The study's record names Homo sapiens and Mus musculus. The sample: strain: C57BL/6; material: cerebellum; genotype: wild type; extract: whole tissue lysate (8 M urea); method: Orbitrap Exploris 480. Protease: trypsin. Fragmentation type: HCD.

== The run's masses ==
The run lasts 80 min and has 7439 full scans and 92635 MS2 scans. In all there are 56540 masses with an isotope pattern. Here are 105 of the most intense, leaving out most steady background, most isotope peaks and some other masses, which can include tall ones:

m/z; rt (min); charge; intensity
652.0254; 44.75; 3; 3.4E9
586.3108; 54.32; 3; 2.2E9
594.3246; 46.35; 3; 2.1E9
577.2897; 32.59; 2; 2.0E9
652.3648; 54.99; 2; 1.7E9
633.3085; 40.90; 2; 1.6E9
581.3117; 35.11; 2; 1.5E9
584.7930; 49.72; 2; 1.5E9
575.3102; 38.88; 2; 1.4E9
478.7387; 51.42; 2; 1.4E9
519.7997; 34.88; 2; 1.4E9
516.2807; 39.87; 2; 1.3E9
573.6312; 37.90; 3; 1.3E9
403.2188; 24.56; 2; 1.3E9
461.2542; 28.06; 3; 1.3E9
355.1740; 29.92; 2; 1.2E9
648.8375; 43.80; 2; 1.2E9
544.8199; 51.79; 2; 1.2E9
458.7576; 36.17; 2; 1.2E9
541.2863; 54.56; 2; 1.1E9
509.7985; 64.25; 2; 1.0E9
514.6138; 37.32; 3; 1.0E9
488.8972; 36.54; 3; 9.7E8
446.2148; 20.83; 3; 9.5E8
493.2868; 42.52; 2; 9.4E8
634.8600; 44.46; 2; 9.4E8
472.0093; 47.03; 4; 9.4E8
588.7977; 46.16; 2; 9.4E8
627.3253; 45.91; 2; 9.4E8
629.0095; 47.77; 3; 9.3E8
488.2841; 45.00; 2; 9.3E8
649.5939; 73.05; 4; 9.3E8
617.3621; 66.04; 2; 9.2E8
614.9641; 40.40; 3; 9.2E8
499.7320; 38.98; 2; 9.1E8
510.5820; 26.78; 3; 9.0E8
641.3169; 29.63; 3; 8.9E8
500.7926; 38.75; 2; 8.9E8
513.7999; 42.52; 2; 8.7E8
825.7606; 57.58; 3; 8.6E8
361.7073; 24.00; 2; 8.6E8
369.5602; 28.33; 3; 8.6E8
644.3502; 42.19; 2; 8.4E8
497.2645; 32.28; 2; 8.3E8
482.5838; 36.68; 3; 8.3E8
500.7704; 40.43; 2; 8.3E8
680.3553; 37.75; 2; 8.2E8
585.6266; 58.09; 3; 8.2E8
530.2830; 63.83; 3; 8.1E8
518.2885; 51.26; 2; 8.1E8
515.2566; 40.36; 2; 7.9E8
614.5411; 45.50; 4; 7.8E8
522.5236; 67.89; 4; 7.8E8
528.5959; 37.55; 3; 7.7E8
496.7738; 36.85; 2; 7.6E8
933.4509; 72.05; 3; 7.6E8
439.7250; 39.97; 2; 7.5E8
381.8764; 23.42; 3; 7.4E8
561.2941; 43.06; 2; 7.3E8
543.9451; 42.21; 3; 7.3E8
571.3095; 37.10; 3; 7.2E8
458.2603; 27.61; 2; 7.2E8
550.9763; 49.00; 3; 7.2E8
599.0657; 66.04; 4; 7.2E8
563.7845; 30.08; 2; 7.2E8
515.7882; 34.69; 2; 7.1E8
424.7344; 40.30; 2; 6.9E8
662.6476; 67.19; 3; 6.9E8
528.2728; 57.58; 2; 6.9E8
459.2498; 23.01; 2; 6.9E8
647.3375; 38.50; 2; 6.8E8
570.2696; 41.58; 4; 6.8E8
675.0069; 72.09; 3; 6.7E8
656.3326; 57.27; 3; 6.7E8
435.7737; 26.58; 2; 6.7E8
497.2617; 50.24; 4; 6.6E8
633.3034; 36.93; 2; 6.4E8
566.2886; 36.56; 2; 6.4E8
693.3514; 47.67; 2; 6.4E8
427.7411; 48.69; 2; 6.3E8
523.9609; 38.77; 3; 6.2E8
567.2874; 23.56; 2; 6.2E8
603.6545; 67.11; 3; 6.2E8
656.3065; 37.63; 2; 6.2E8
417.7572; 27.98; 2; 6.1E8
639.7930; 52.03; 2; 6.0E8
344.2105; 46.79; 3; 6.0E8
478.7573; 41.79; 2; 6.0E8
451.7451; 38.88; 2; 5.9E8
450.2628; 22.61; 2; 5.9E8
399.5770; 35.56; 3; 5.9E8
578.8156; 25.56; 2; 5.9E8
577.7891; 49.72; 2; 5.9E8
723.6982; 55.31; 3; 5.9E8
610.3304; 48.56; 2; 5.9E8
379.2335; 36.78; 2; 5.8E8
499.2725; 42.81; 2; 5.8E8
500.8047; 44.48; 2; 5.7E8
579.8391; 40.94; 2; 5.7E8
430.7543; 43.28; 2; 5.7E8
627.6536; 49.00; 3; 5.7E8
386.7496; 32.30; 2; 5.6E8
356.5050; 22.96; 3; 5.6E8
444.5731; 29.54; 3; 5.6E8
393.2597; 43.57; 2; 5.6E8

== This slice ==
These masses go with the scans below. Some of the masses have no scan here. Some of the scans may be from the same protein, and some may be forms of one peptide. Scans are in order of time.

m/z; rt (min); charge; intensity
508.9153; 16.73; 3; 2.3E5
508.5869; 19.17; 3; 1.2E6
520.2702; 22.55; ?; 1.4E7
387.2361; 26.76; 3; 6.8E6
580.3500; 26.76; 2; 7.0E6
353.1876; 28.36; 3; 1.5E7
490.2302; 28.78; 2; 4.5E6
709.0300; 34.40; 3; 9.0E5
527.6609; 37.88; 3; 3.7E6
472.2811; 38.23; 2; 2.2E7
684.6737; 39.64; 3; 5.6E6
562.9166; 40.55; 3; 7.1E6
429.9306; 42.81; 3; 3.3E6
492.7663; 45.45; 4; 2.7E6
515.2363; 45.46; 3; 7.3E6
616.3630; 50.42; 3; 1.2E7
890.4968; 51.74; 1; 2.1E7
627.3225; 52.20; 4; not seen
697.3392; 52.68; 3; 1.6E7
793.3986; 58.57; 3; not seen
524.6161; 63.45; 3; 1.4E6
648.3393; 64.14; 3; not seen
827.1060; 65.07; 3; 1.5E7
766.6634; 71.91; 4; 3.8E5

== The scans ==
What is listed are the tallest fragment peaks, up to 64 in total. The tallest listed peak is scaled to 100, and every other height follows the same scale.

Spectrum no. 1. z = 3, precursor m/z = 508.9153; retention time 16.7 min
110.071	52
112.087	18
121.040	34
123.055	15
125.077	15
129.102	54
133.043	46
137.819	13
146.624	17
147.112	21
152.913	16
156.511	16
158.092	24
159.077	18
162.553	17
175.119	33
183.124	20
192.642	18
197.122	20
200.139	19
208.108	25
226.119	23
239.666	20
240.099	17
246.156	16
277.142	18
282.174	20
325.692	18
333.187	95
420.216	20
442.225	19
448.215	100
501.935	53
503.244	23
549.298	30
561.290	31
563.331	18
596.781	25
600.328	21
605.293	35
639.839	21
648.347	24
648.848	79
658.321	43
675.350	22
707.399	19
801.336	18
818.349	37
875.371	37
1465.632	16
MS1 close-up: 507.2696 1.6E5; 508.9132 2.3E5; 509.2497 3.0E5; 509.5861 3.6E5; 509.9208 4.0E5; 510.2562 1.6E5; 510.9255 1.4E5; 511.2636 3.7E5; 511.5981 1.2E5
Identified fragments: 448.215 is y4, 333.187 is y3, 110.071 is imm H, 133.043 is imm C(cam), 658.321 is y6, 818.349 is y7, 875.371 is y8, 175.119 is y1, 596.781 is b11^2+, 158.092 is y1-NH3, 503.244 is parent-NH3^3+, 197.122 is b3^2+, 282.174 is b5^2+, 707.399 is b7, 159.077 is internal SA, 325.692 is b6^2+, 277.142 is b2-NH3, 112.087 is imm R-NH3, 246.156 is y2
Proposed peptides:
1. HRVIGSGC[Carbamidomethyl]N[Ammonia-loss]LDSAR [medium, 75%]
From: L-lactate dehydrogenase B chain (Ldhb, P16125), if the peptide is right

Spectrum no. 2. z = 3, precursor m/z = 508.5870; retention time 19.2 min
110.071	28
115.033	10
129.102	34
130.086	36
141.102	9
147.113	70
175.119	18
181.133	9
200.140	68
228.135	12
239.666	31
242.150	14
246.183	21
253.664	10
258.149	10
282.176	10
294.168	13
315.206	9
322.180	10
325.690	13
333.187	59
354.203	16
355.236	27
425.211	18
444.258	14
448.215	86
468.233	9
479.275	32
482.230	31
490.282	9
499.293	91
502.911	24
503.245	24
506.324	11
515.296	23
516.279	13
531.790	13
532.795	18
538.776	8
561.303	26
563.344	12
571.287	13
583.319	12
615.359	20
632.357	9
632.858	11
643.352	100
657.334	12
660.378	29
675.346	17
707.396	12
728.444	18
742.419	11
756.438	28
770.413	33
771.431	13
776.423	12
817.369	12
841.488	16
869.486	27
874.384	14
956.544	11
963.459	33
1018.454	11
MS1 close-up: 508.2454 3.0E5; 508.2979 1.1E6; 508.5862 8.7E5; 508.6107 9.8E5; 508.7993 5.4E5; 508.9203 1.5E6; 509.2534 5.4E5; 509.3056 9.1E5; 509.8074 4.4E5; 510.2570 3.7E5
Identified fragments: none made
Proposed peptides: unknown

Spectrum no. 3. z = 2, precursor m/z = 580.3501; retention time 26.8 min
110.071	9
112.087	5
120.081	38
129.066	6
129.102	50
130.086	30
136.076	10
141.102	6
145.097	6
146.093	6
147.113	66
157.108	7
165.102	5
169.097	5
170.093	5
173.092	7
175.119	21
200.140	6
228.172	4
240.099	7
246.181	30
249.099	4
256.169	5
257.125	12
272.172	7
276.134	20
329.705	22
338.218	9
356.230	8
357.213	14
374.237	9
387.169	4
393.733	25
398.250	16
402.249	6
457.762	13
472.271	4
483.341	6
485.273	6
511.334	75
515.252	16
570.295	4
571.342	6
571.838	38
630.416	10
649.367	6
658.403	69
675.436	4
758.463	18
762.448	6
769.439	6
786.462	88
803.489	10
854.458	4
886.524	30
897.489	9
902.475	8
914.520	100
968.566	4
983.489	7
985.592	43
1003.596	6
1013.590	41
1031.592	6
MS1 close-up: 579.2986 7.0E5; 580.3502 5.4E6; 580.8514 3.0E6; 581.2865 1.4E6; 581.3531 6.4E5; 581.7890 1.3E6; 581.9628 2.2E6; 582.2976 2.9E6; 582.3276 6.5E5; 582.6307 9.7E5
Identified fragments: 914.520 is b8, 786.462 is b7, 511.334 is b5, 658.403 is b6, 147.113 is y1, 129.102 is y1-H2O, 985.592 is a9, 1013.590 is b9, 120.081 is imm F, 571.838 is parent-NH3^2+, 246.181 is y2, 130.086 is y1-NH3, 886.524 is a8, 393.733 is b7^2+, 329.705 is b6^2+, 276.134 is internal FQ, 758.463 is a7, 398.250 is b4, 357.213 is y3-NH3, 457.762 is b8^2+, 257.125 is internal QQ, 897.489 is b8-NH3, 374.237 is y3, 356.230 is y3-H2O, 649.367 is y5, 769.439 is b7-NH3, 571.342 is parent-H2O^2+, 1003.596 is y9, 483.341 is a5, 485.273 is y4-NH3, 762.448 is y6, 256.169 is b5^2+, 112.087 is imm R-NH3, 228.172 is y2-H2O
Proposed peptides:
1. RAAVLFQQVK [high, 99%]
From: WD repeat-containing protein 7 (Wdr7, Q920I9)

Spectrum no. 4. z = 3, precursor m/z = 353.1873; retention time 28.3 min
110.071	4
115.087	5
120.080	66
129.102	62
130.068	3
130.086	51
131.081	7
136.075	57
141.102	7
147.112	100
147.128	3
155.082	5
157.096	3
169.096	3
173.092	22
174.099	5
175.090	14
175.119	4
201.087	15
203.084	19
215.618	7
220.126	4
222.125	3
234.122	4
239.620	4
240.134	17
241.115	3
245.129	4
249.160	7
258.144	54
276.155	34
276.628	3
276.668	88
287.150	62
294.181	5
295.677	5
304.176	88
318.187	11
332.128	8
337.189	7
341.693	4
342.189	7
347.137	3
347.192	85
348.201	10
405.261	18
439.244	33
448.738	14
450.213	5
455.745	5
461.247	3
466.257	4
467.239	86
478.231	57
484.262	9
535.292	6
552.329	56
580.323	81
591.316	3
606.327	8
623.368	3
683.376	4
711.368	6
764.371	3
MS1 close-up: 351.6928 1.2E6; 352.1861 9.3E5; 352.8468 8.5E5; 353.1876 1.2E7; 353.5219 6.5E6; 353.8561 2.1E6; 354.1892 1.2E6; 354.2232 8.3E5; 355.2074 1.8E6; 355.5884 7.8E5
Identified fragments: 147.112 is y1, 304.176 is b2, 467.239 is b3, 347.192 is y3, 580.323 is b4, 120.080 is imm F, 287.150 is b2-NH3, 129.102 is y1-H2O, 136.075 is imm Y, 478.231 is y4, 552.329 is a4, 258.144 is y2-H2O, 130.086 is y1-NH3, 276.155 is y2, 439.244 is a3, 173.092 is internal AE-CO, 203.084 is internal MA, 201.087 is internal AE, 175.090 is internal MA-CO, 332.128 is internal MAE, 711.368 is b5, 174.099 is y3^2+, 455.745 is y7^2+, 450.213 is b3-NH3, 245.129 is internal LM, 234.122 is b3^2+, 239.620 is y4^2+, 591.316 is y5, 130.068 is y2-NH3^2+
Proposed peptides:
1. FRYLMAEK [high, 99%]
From: L-lactate dehydrogenase B chain (Ldhb, P16125)

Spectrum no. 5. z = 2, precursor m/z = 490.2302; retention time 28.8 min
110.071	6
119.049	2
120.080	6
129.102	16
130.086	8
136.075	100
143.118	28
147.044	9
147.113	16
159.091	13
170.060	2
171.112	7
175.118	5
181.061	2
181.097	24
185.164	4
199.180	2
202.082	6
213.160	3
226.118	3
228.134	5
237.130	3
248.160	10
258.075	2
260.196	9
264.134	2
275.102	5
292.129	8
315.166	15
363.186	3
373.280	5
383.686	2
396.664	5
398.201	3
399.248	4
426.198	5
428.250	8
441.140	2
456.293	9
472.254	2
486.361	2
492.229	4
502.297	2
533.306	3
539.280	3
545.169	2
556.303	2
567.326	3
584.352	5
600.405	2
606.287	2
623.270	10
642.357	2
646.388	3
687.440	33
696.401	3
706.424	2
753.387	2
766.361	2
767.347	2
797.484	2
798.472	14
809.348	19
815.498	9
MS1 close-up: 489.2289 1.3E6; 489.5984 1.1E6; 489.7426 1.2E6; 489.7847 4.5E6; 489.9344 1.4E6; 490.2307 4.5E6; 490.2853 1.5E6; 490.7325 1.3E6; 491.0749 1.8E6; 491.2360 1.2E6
Identified fragments: 143.118 is a2, 809.348 is y6, 129.102 is y1-H2O, 147.113 is y1, 159.091 is imm W, 623.270 is y5, 248.160 is y2, 130.086 is y1-NH3, 171.112 is b2, 396.664 is y6-NH3^2+, 492.229 is y4, 363.186 is y3
Proposed peptides:
1. AVWMEDTK [high, 99%]
From: Acyl-coenzyme A thioesterase 9, mitochondrial (Acot9, Q9R0X4) (or a close relative)

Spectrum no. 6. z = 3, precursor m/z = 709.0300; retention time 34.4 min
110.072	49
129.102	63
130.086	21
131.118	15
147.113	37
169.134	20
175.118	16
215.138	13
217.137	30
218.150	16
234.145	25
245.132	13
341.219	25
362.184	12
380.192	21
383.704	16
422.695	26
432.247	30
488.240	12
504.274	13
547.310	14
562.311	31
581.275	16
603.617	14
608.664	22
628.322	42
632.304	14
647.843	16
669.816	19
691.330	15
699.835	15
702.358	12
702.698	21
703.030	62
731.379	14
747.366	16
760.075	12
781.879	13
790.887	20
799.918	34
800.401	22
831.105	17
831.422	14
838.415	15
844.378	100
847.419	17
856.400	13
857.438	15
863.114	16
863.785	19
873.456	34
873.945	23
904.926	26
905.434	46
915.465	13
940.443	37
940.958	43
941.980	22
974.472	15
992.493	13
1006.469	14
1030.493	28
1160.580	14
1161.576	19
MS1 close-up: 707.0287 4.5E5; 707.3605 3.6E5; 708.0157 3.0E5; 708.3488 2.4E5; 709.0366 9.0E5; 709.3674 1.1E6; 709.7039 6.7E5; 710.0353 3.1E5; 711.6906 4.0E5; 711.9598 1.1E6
Identified fragments: 129.102 is y1-H2O, 703.030 is parent-H2O^3+, 110.072 is imm H, 628.322 is y16^3+, 147.113 is y1, 873.456 is y15^2+, 799.918 is y14^2+, 432.247 is y4, 234.145 is y2, 941.980 is y16^2+, 800.401 is y8-H2O, 130.086 is y1-NH3, 380.192 is b3, 790.887 is b13^2+, 847.419 is b14^2+, 747.366 is b12^2+, 838.415 is b14-H2O^2+, 731.379 is y13^2+, 781.879 is b13-H2O^2+, 215.138 is a2, 915.465 is y9, 362.184 is b3-H2O
Proposed peptides:
1. EIHFHVQRYPADSLPTSK [high, 99%]
From: Lysocardiolipin acyltransferase 1 (Lclat1, Q3UN02)

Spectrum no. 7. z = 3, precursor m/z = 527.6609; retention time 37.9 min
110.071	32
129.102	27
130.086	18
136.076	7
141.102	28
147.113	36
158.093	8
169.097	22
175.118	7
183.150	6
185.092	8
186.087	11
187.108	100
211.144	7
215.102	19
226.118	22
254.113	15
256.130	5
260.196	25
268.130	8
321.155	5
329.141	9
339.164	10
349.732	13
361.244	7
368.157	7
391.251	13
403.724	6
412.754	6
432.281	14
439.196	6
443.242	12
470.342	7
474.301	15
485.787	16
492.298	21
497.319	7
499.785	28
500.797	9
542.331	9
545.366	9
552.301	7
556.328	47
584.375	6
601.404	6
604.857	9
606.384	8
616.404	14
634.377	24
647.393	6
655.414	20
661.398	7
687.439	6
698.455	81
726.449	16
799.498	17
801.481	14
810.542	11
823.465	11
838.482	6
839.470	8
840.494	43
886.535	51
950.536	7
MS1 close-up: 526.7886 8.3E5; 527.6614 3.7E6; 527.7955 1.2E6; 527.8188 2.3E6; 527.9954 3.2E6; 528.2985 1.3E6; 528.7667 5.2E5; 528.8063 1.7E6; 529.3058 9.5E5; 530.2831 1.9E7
Identified fragments: 556.328 is b11^2+, 147.113 is y1, 110.071 is imm H, 499.785 is b10^2+, 129.102 is y1-H2O, 260.196 is y2, 634.377 is b6, 130.086 is y1-NH3, 474.301 is y9^2+, 443.242 is b9^2+, 810.542 is y8, 604.857 is b12^2+, 606.384 is a6, 661.398 is b13^2+, 497.319 is b5
Proposed peptides:
1. RGIGIHHGGLLPILK [high, 99%]
From: Exosome RNA helicase MTR4 (MTREX, P42285, Homo sapiens)

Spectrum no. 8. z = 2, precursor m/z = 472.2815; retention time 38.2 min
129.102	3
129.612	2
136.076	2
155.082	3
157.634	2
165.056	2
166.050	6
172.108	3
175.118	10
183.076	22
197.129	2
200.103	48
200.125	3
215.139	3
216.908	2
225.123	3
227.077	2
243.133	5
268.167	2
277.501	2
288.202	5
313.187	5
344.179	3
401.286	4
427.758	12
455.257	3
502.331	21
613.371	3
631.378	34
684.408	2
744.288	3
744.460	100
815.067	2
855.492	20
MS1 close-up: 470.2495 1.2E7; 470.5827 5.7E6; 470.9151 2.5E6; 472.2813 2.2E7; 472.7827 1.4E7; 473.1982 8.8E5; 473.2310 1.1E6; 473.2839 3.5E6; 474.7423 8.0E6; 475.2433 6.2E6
Identified fragments: 744.460 is y6, 200.103 is b2, 631.378 is y5, 183.076 is b2-NH3, 502.331 is y4, 855.492 is y7-NH3, 427.758 is y7-H2O^2+, 175.118 is y1, 288.202 is y2, 243.133 is internal LE, 313.187 is b3, 401.286 is y3, 344.179 is internal LET, 613.371 is y5-H2O, 172.108 is a2, 225.123 is internal LE-H2O, 215.139 is internal TI, 197.129 is internal TI-H2O
Proposed peptides:
1. AQLETILR [high, 99%]
From: Epidermal growth factor receptor substrate 15-like 1 (Eps15l1, Q60902)

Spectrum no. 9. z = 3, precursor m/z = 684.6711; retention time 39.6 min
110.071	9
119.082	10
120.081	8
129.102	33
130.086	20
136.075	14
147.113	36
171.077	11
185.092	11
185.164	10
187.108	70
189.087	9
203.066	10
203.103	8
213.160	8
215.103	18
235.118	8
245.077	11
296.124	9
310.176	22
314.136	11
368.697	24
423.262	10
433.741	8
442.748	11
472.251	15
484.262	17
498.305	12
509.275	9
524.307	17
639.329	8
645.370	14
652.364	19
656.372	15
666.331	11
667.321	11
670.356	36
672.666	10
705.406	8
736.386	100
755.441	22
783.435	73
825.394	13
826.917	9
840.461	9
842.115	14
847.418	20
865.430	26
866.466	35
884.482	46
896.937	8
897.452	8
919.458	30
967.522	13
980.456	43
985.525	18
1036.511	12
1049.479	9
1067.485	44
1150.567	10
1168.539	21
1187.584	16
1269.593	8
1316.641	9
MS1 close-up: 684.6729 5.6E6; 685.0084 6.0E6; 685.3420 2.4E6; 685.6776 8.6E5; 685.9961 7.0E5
Identified fragments: 736.386 is y6, 783.435 is b7, 187.108 is a2, 884.482 is b8, 1067.485 is y9, 980.456 is y8, 147.113 is y1, 670.356 is b6, 866.466 is b8-H2O, 129.102 is y1-H2O, 919.458 is y16^2+, 865.430 is y7, 368.697 is y6^2+, 755.441 is a7, 310.176 is y2, 1168.539 is y10, 847.418 is y7-H2O, 130.086 is y1-NH3, 215.103 is b2, 985.525 is b9, 524.307 is y4, 484.262 is b9-H2O^2+, 1187.584 is b11, 472.251 is b4, 136.075 is imm Y, 967.522 is b9-H2O, 442.748 is b8^2+, 314.136 is internal PDT, 185.092 is internal TT-H2O, 245.077 is internal DE, 171.077 is internal TS-H2O, 203.066 is internal SD, 423.262 is y3, 296.124 is internal PDT-H2O, 189.087 is internal TS, 1316.641 is b12, 1049.479 is y9-H2O, 1269.593 is y11, 433.741 is b8-H2O^2+, 639.329 is y5, 203.103 is internal TT
Proposed peptides:
1. DVTRPTITTSDEPDTLYK [fairly high, 90%]
From: Small ribosomal subunit protein uS10m (Mrps10, Q80ZK0)

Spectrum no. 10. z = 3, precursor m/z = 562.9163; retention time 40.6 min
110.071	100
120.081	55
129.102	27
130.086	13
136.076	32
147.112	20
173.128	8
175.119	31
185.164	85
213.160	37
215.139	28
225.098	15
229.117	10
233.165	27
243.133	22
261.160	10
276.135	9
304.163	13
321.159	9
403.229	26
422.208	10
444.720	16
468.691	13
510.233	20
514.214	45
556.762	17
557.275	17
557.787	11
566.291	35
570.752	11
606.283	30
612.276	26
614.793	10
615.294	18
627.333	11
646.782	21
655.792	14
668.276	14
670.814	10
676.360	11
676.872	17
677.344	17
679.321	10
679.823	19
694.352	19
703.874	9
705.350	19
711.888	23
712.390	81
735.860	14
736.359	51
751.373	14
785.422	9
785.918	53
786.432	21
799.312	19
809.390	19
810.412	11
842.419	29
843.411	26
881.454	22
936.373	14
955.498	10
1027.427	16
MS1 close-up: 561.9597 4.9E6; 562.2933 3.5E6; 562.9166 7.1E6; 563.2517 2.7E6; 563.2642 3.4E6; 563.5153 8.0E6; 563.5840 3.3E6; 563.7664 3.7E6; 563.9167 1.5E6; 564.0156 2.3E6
Identified fragments: 110.071 is imm H, 129.102 is y1-H2O, 510.233 is b5, 147.112 is y1, 799.312 is y7, 444.720 is b8^2+, 225.098 is b2, 751.373 is b7, 936.373 is y8, 668.276 is y6, 468.691 is y8^2+, 130.086 is y1-NH3
Proposed peptides:
1. HSVGELQHMMAECSK [fairly high, 85%]
From: Carnitine O-palmitoyltransferase 2, mitochondrial (Cpt2, P52825)

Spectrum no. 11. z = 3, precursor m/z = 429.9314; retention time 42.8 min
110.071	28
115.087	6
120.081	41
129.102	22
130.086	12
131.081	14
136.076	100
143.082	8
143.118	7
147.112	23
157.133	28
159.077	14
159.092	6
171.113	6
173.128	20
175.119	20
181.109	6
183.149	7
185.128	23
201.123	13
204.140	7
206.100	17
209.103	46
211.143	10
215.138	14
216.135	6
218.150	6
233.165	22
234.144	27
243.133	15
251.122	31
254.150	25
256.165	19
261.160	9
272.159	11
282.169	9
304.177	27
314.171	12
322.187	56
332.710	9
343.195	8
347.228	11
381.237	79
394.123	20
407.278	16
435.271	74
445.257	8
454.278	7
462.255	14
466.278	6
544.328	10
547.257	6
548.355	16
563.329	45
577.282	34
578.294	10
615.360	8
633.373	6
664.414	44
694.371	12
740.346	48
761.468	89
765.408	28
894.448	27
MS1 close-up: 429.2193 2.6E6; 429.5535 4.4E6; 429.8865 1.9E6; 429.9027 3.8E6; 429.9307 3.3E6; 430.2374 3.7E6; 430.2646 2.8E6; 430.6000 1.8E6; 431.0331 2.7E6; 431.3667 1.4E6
Identified fragments: 761.468 is y7, 381.237 is y7^2+, 664.414 is y6, 110.071 is imm H, 254.150 is b3-H2O, 147.112 is y1, 129.102 is y1-H2O, 256.165 is internal LAA, 159.077 is b2, 131.081 is a2, 201.123 is y2-NH3, 130.086 is y1-NH3, 272.159 is b3, 544.328 is internal PPLHV, 332.710 is y6^2+, 445.257 is internal PPLH, 615.360 is internal PPLHVA, 343.195 is b4, 454.278 is y4, 218.150 is y2
Proposed peptides:
1. ASLAALPPLHVAK [high, 99%]
From: Dynactin subunit 1 (Dctn1, O08788)
Likely co-fragmented peptide: HALIIYDDLSK (3+, m/z 429.90): 209.103 is b2, 234.144 is y2, 322.187 is b3, 347.228 is y3, 435.271 is b4, 462.255 is y4, 548.355 is b5, 577.282 is y5, 740.346 is y6

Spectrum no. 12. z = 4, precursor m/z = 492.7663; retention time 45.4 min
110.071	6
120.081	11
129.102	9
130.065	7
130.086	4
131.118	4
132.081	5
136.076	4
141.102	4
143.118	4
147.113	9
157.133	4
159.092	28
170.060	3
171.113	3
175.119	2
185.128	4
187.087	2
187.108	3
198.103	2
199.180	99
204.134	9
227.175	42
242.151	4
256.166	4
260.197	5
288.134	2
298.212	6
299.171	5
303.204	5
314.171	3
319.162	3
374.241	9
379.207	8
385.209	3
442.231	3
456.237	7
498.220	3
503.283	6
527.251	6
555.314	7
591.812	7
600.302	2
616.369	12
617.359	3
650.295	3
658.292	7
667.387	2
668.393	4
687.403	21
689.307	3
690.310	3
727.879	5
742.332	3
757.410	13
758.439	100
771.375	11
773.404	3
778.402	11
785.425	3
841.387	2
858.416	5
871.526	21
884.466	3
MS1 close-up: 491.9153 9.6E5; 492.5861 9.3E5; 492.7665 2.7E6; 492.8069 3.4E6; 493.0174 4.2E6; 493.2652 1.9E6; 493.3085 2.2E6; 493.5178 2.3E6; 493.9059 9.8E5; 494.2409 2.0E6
Identified fragments: 199.180 is a2, 227.175 is b2, 159.092 is imm W, 771.375 is y7, 778.402 is y14^2+, 129.102 is y1-H2O, 204.134 is y2, 147.113 is y1, 658.292 is y6, 110.071 is imm H, 527.251 is y5, 727.879 is y13^2+, 130.086 is y1-NH3, 884.466 is y8, 187.108 is y2-NH3, 319.162 is y3, 288.134 is internal WT
Proposed peptides:
1. LIWTSNRNVILMAHDGK [high, 99%]
From: WD repeat-containing protein 7 (Wdr7, Q920I9)
Likely co-fragmented peptide: ILAALEAVGK (2+, m/z 492.81): 298.212 is b3, 303.204 is y3, 374.241 is y4, 503.283 is y5, 616.369 is y6, 687.403 is y7, 758.439 is y8, 871.526 is y9

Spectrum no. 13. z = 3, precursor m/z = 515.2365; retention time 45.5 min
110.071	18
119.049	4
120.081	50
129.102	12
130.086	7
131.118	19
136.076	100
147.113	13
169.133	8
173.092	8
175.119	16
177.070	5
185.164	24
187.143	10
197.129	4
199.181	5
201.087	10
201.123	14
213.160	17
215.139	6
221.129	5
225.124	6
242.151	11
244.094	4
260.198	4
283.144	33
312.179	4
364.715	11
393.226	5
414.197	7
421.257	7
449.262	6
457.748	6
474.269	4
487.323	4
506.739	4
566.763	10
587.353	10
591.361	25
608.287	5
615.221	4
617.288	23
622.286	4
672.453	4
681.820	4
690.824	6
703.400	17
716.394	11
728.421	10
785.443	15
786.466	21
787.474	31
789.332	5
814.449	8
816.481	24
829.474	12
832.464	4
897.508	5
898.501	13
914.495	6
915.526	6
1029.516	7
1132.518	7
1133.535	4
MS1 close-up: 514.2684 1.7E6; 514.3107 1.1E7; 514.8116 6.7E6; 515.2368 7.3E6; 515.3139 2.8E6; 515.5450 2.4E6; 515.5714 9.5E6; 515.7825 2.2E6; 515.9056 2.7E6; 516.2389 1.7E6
Identified fragments: 136.076 is imm Y, 120.081 is imm F, 283.144 is a2, 591.361 is y5, 617.288 is y11^2+, 110.071 is imm H, 175.119 is y1, 785.443 is y7, 364.715 is y6^2+, 728.421 is y6, 566.763 is y10^2+, 1132.518 is y10, 421.257 is y3, 1029.516 is y9, 914.495 is y8, 457.748 is y8^2+, 690.824 is y12^2+, 608.287 is y11-H2O^2+, 393.226 is y7^2+, 681.820 is y12-H2O^2+
Proposed peptides:
1. YFTCDEGHGIFVR [high, 99%]
From: Dynactin subunit 1 (Dctn1, O08788)

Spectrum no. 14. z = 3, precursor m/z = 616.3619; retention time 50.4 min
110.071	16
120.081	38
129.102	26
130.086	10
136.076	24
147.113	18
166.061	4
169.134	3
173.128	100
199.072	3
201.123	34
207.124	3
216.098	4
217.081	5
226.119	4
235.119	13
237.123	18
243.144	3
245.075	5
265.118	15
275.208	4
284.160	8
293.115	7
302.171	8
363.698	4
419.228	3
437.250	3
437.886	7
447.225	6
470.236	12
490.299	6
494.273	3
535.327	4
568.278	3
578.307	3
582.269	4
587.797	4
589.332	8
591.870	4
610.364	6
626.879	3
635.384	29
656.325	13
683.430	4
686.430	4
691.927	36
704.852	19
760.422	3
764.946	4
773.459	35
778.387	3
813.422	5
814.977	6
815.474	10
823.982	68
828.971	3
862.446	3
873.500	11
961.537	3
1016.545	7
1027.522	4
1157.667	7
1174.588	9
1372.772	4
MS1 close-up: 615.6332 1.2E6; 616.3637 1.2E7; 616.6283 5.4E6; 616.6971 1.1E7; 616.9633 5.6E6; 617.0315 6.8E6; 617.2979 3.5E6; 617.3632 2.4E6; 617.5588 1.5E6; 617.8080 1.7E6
Identified fragments: 173.128 is a2, 823.982 is y14^2+, 691.927 is y12^2+, 773.459 is y13^2+, 201.123 is b2, 635.384 is y11^2+, 129.102 is y1-H2O, 136.076 is imm Y, 147.113 is y1, 237.123 is internal TY-CO, 265.118 is internal TY, 873.500 is b8-H2O, 130.086 is y1-NH3, 815.474 is y14-NH3^2+, 284.160 is b3-H2O, 302.171 is b3, 447.225 is b4-H2O, 814.977 is y14-H2O^2+, 490.299 is y4, 610.364 is parent-H2O^3+, 275.208 is y2, 535.327 is y9^2+, 591.870 is y10^2+, 216.098 is internal TN, 764.946 is y13-NH3^2+, 760.422 is b7-H2O, 243.144 is internal NK
Proposed peptides:
1. SLTYLSILRNPVTNKK [high, 99%]
From: U2 small nuclear ribonucleoprotein A' (Snrpa1, P57784)

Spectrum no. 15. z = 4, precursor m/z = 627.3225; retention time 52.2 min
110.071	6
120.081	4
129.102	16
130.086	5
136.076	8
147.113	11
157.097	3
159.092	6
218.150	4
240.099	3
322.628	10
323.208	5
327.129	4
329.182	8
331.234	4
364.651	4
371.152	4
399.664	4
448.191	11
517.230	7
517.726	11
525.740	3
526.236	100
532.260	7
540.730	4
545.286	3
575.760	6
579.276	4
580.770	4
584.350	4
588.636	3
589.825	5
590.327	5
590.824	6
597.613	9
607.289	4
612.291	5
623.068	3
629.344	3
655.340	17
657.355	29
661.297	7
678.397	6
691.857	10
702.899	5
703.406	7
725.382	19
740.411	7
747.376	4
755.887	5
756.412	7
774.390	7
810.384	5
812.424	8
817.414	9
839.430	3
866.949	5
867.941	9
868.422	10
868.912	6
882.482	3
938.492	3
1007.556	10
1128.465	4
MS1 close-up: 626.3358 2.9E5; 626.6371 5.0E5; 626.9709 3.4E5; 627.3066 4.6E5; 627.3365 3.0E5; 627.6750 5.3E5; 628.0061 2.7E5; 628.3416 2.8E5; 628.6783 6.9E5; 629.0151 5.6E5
Identified fragments: 655.340 is b7-H2O, 867.941 is y15^2+, 817.414 is b16^2+, 812.424 is b9-NH3, 774.390 is y6, 661.297 is y5, 532.260 is y4, 110.071 is imm H, 159.092 is imm W, 866.949 is b17^2+, 579.276 is y10-NH3^2+, 545.286 is b16^3+, 839.430 is y14^2+, 623.068 is parent-NH3^4+
Proposed peptides:
1. KGSLADTVGHLRPGDEVLEWNGR [fairly high, 90%]
From: Regulating synaptic membrane exocytosis protein 2 (Rims2, Q9EQZ7)

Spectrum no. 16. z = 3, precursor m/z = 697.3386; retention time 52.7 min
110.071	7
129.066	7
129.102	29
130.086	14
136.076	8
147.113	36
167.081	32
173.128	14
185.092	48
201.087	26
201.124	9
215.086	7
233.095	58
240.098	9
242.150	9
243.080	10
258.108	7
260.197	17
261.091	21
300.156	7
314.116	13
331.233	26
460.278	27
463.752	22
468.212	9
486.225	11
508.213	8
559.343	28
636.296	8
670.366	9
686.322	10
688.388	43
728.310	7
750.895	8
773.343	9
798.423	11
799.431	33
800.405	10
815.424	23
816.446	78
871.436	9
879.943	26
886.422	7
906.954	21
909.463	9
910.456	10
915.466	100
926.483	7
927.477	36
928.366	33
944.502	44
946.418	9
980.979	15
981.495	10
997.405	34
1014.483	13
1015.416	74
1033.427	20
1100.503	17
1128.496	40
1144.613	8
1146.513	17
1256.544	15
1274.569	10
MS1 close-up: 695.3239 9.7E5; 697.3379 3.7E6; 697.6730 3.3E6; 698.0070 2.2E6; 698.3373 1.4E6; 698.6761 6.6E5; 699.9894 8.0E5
Identified fragments: 915.466 is y16^2+, 816.446 is y7, 1015.416 is b9-H2O, 233.095 is a2, 944.502 is y8, 688.388 is y6, 1128.496 is b10-H2O, 927.477 is y8-NH3, 147.113 is y1, 129.102 is y1-H2O, 559.343 is y5, 460.278 is y4, 879.943 is y15^2+, 201.087 is internal AE, 331.233 is y3, 815.424 is y14^2+, 463.752 is y8-H2O^2+, 906.954 is y16-NH3^2+, 261.091 is b2, 1033.427 is b9, 1146.513 is b10, 260.197 is y2, 980.979 is y17^2+, 1256.544 is b11-H2O, 130.086 is y1-NH3, 173.128 is internal SL-CO, 314.116 is b3-H2O, 1274.569 is b11, 243.080 is b2-H2O, 240.098 is internal QE-H2O, 201.124 is internal SL, 242.150 is internal LQ, 871.436 is y15-NH3^2+, 508.213 is b9-H2O^2+, 1144.613 is y10, 750.895 is y13^2+, 728.310 is b6-H2O, 926.483 is y8-H2O, 258.108 is internal QE, 300.156 is internal VEA
Proposed peptides:
1. EMAEERAESLQQEVEALK [high, 99%]
From: Dynactin subunit 1 (Dctn1, O08788)

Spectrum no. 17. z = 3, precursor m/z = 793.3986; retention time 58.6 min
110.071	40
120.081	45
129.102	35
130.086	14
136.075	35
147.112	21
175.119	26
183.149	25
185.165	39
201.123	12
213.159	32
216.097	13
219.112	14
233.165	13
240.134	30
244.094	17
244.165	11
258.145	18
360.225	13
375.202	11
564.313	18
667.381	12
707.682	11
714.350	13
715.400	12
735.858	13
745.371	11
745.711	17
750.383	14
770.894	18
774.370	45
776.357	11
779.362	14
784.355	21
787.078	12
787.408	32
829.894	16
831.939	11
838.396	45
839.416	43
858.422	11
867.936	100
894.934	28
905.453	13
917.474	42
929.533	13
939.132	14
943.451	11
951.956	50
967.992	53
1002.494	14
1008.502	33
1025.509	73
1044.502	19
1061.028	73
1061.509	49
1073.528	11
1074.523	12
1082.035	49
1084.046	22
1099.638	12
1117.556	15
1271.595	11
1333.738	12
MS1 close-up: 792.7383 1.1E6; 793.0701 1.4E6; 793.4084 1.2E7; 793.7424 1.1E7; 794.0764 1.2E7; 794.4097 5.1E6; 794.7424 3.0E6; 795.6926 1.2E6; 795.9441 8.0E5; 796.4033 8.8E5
Identified fragments: 867.936 is y15^2+, 1025.509 is y18^2+, 1061.028 is y19^2+, 967.992 is y17^2+, 838.396 is b9, 839.416 is y14^2+, 917.474 is y16^2+, 110.071 is imm H, 185.165 is internal VL-CO, 1008.502 is b19-NH3^2+, 213.159 is internal VL, 787.408 is parent-H2O^3+, 240.134 is b3-H2O, 175.119 is y1, 258.145 is b3, 770.894 is y13^2+, 1117.556 is y20^2+, 1002.494 is y8, 714.350 is y12^2+, 201.123 is internal SL, 707.682 is y19^3+, 1271.595 is y11
Proposed peptides:
1. GSLADTVGHLRPGDEVLEWNGR [high, 99%]
From: Regulating synaptic membrane exocytosis protein 2 (Rims2, Q9EQZ7)

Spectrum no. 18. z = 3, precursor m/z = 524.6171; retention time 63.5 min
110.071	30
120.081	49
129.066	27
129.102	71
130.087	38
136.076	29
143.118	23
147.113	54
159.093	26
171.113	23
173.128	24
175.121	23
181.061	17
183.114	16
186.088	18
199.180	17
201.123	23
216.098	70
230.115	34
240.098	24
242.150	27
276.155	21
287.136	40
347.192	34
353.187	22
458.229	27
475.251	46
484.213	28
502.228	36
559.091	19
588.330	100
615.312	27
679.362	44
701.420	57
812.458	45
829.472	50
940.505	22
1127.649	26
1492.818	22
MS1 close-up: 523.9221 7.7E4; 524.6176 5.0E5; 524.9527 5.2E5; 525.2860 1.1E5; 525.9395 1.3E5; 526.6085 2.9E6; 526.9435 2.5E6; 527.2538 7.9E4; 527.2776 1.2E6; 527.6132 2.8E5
Identified fragments: 588.330 is y5, 129.102 is y1-H2O, 216.098 is b2, 701.420 is y6, 147.113 is y1, 829.472 is y7, 475.251 is y4, 812.458 is y7-NH3, 287.136 is internal TQG, 130.087 is y1-NH3, 502.228 is b5, 230.115 is internal QT, 347.192 is y3, 484.213 is b5-H2O, 458.229 is y4-NH3, 615.312 is b6, 242.150 is internal IQ, 1127.649 is y10, 143.118 is internal GI-CO, 171.113 is internal GI, 940.505 is y8-NH3, 276.155 is y2, 186.088 is internal QG
Proposed peptides:
1. SQTQGIQQLLQAEK [high, 99%]
From: V-type proton ATPase subunit G 2 (Atp6v1g2, Q9WTT4)

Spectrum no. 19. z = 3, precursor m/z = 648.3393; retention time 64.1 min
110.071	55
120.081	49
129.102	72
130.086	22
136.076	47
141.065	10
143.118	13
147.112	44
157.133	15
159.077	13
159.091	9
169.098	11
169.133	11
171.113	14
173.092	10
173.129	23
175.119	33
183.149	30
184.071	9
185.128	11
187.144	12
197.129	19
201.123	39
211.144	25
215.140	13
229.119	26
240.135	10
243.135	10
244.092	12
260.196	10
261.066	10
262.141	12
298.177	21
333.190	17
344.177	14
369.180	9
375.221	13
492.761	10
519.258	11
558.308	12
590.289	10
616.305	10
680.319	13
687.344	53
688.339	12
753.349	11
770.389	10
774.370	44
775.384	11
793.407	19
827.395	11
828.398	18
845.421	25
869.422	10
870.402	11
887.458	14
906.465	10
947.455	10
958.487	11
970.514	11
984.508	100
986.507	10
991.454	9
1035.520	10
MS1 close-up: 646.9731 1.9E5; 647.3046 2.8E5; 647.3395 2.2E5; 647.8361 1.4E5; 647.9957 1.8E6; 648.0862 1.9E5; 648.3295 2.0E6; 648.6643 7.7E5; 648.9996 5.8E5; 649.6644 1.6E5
Identified fragments: 984.508 is y10, 687.344 is y7, 774.370 is y8, 175.119 is y1, 845.421 is b8, 298.177 is internal PLS, 828.398 is b8-NH3, 333.190 is y3, 887.458 is y9, 344.177 is y7^2+, 958.487 is b9, 519.258 is y5, 827.395 is b8-H2O, 492.761 is y10^2+, 590.289 is y6, 240.135 is internal PAA, 770.389 is b7-H2O
Proposed peptides:
1. QLANITM[Oxidation]GLPLSPAADSAR picked at isotope +1 [high, 99%]
From: WD repeat-containing protein 7 (Wdr7, Q920I9)

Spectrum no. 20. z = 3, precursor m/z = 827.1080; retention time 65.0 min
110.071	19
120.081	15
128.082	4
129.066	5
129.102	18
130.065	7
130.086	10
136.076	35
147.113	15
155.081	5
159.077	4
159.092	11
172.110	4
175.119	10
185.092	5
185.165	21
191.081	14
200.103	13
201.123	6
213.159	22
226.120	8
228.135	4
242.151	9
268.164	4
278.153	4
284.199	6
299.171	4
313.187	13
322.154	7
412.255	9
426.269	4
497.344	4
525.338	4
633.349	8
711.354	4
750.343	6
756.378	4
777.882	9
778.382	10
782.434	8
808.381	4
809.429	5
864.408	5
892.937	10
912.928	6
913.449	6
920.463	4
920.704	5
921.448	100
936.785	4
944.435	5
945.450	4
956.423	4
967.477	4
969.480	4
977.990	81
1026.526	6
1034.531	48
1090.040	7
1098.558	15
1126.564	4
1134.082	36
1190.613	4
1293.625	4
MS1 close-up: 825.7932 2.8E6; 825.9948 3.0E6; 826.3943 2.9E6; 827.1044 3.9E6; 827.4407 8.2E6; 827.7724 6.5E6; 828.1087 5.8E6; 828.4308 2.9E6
Identified fragments: 921.448 is y15^2+, 977.990 is y16^2+, 1034.531 is y17^2+, 1134.082 is y19^2+, 136.076 is imm Y, 213.159 is b2, 185.165 is a2, 110.071 is imm H, 1098.558 is y18^2+, 313.187 is internal LAQ, 200.103 is internal AQ, 892.937 is y14^2+, 175.119 is y1, 778.382 is y12^2+ iso1, 412.255 is b4, 777.882 is y12^2+, 242.151 is internal QL, 226.120 is internal PQ, 633.349 is y10^2+, 1090.040 is y18-NH3^2+, 912.928 is y15-NH3^2+, 284.199 is b3, 525.338 is b5, 1190.613 is y20^2+, 172.110 is internal AQ-CO, 969.480 is y16-NH3^2+, 497.344 is a5, 228.135 is internal QV, 426.269 is internal LAQL
Proposed peptides:
1. VLAQLLGMVC[Carbamidomethyl]EVRPQVHPNYR [high, 99%]
From: V-type proton ATPase subunit G 2 (Atp6v1g2, Q9WTT4)

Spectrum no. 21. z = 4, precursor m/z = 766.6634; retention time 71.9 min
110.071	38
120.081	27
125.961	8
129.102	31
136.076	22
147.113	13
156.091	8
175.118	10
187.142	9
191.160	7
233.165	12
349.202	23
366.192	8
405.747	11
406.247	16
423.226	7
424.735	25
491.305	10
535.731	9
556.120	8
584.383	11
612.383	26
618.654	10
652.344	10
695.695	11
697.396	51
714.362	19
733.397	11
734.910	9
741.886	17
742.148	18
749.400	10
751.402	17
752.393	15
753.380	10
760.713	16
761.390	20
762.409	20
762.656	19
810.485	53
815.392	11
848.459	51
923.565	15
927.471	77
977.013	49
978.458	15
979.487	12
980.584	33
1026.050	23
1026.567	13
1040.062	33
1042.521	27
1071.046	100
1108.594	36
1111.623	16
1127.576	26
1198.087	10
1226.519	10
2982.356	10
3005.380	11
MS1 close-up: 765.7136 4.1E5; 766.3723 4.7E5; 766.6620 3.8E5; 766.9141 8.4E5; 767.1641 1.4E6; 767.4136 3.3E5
Identified fragments: 1071.046 is y18^2+, 927.471 is y15^2+, 810.485 is b7, 848.459 is y7, 697.396 is b6, 977.013 is y16^2+, 110.071 is imm H, 1108.594 is b19^2+, 980.584 is b9, 1040.062 is b18^2+, 1042.521 is y17^2+, 1127.576 is y19^2+, 424.735 is y7^2+, 349.202 is b6^2+, 136.076 is imm Y, 762.409 is parent-NH3^4+, 714.362 is y18^3+, 762.656 is parent-NH3^4+ iso1, 741.886 is b13-NH3^2+, 751.402 is y6, 1111.623 is b10, 923.565 is b8, 733.397 is y12^2+, 405.747 is b7^2+, 618.654 is y15^3+
Proposed peptides:
1. ERVLAQLLGMVC[Carbamidomethyl]EVRPQVHPNYRVTV [fairly high, 90%]
From: V-type proton ATPase subunit G 2 (Atp6v1g2, Q9WTT4)

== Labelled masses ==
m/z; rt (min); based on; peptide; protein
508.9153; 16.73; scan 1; HRVIGSGC[Carbamidomethyl]N[Ammonia-loss]LDSAR (uncertain); Ldhb, if the peptide is right
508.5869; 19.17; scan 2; unknown; -
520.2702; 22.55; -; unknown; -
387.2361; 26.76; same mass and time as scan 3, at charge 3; RAAVLFQQVK; Wdr7
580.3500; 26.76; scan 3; RAAVLFQQVK; Wdr7
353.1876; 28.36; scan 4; FRYLMAEK; Ldhb
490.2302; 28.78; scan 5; AVWMEDTK; Acot9 (or a close relative)
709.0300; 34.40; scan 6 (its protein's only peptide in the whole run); EIHFHVQRYPADSLPTSK; Lclat1 (rests on one peptide)
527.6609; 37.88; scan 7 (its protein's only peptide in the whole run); RGIGIHHGGLLPILK; MTREX (rests on one peptide)
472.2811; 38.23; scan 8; AQLETILR; Eps15l1
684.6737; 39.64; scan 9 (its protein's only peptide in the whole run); DVTRPTITTSDEPDTLYK; Mrps10 (rests on one peptide)
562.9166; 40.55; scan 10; HSVGELQHMMAECSK; Cpt2
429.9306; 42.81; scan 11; ASLAALPPLHVAK; Dctn1
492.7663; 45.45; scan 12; LIWTSNRNVILMAHDGK; Wdr7
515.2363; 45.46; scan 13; YFTCDEGHGIFVR; Dctn1
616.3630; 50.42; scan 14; SLTYLSILRNPVTNKK; Snrpa1
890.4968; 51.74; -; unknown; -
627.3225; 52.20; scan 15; KGSLADTVGHLRPGDEVLEWNGR; Rims2
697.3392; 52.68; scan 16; EMAEERAESLQQEVEALK; Dctn1
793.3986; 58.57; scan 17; GSLADTVGHLRPGDEVLEWNGR; Rims2
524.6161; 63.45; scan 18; SQTQGIQQLLQAEK; Atp6v1g2
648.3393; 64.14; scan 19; QLANITM[Oxidation]GLPLSPAADSAR picked at isotope +1; Wdr7
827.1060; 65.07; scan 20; VLAQLLGMVC[Carbamidomethyl]EVRPQVHPNYR; Atp6v1g2
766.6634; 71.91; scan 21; ERVLAQLLGMVC[Carbamidomethyl]EVRPQVHPNYRVTV; Atp6v1g2

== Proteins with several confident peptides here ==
- Scans 3, 12 and 19: 3 peptides of WD repeat-containing protein 7 (Wdr7, Q920I9). These scans cover residues 738-747, 1234-1252 and 1467-1483 of its 1489 residues.
- Scans 11, 13 and 16: 3 peptides of Dynactin subunit 1 (Dctn1, O08788). These scans cover residues 78-90, 312-329 and 1121-1133 of its 1281 residues.
- Scans 15 and 17: 2 peptides of Regulating synaptic membrane exocytosis protein 2 (Rims2, Q9EQZ7). These scans cover residues 712-734 of its 1530 residues.
- Scans 18, 20 and 21: 3 peptides of V-type proton ATPase subunit G 2 (Atp6v1g2, Q9WTT4). These scans cover residues 3-16 and 93-118 of its 118 residues.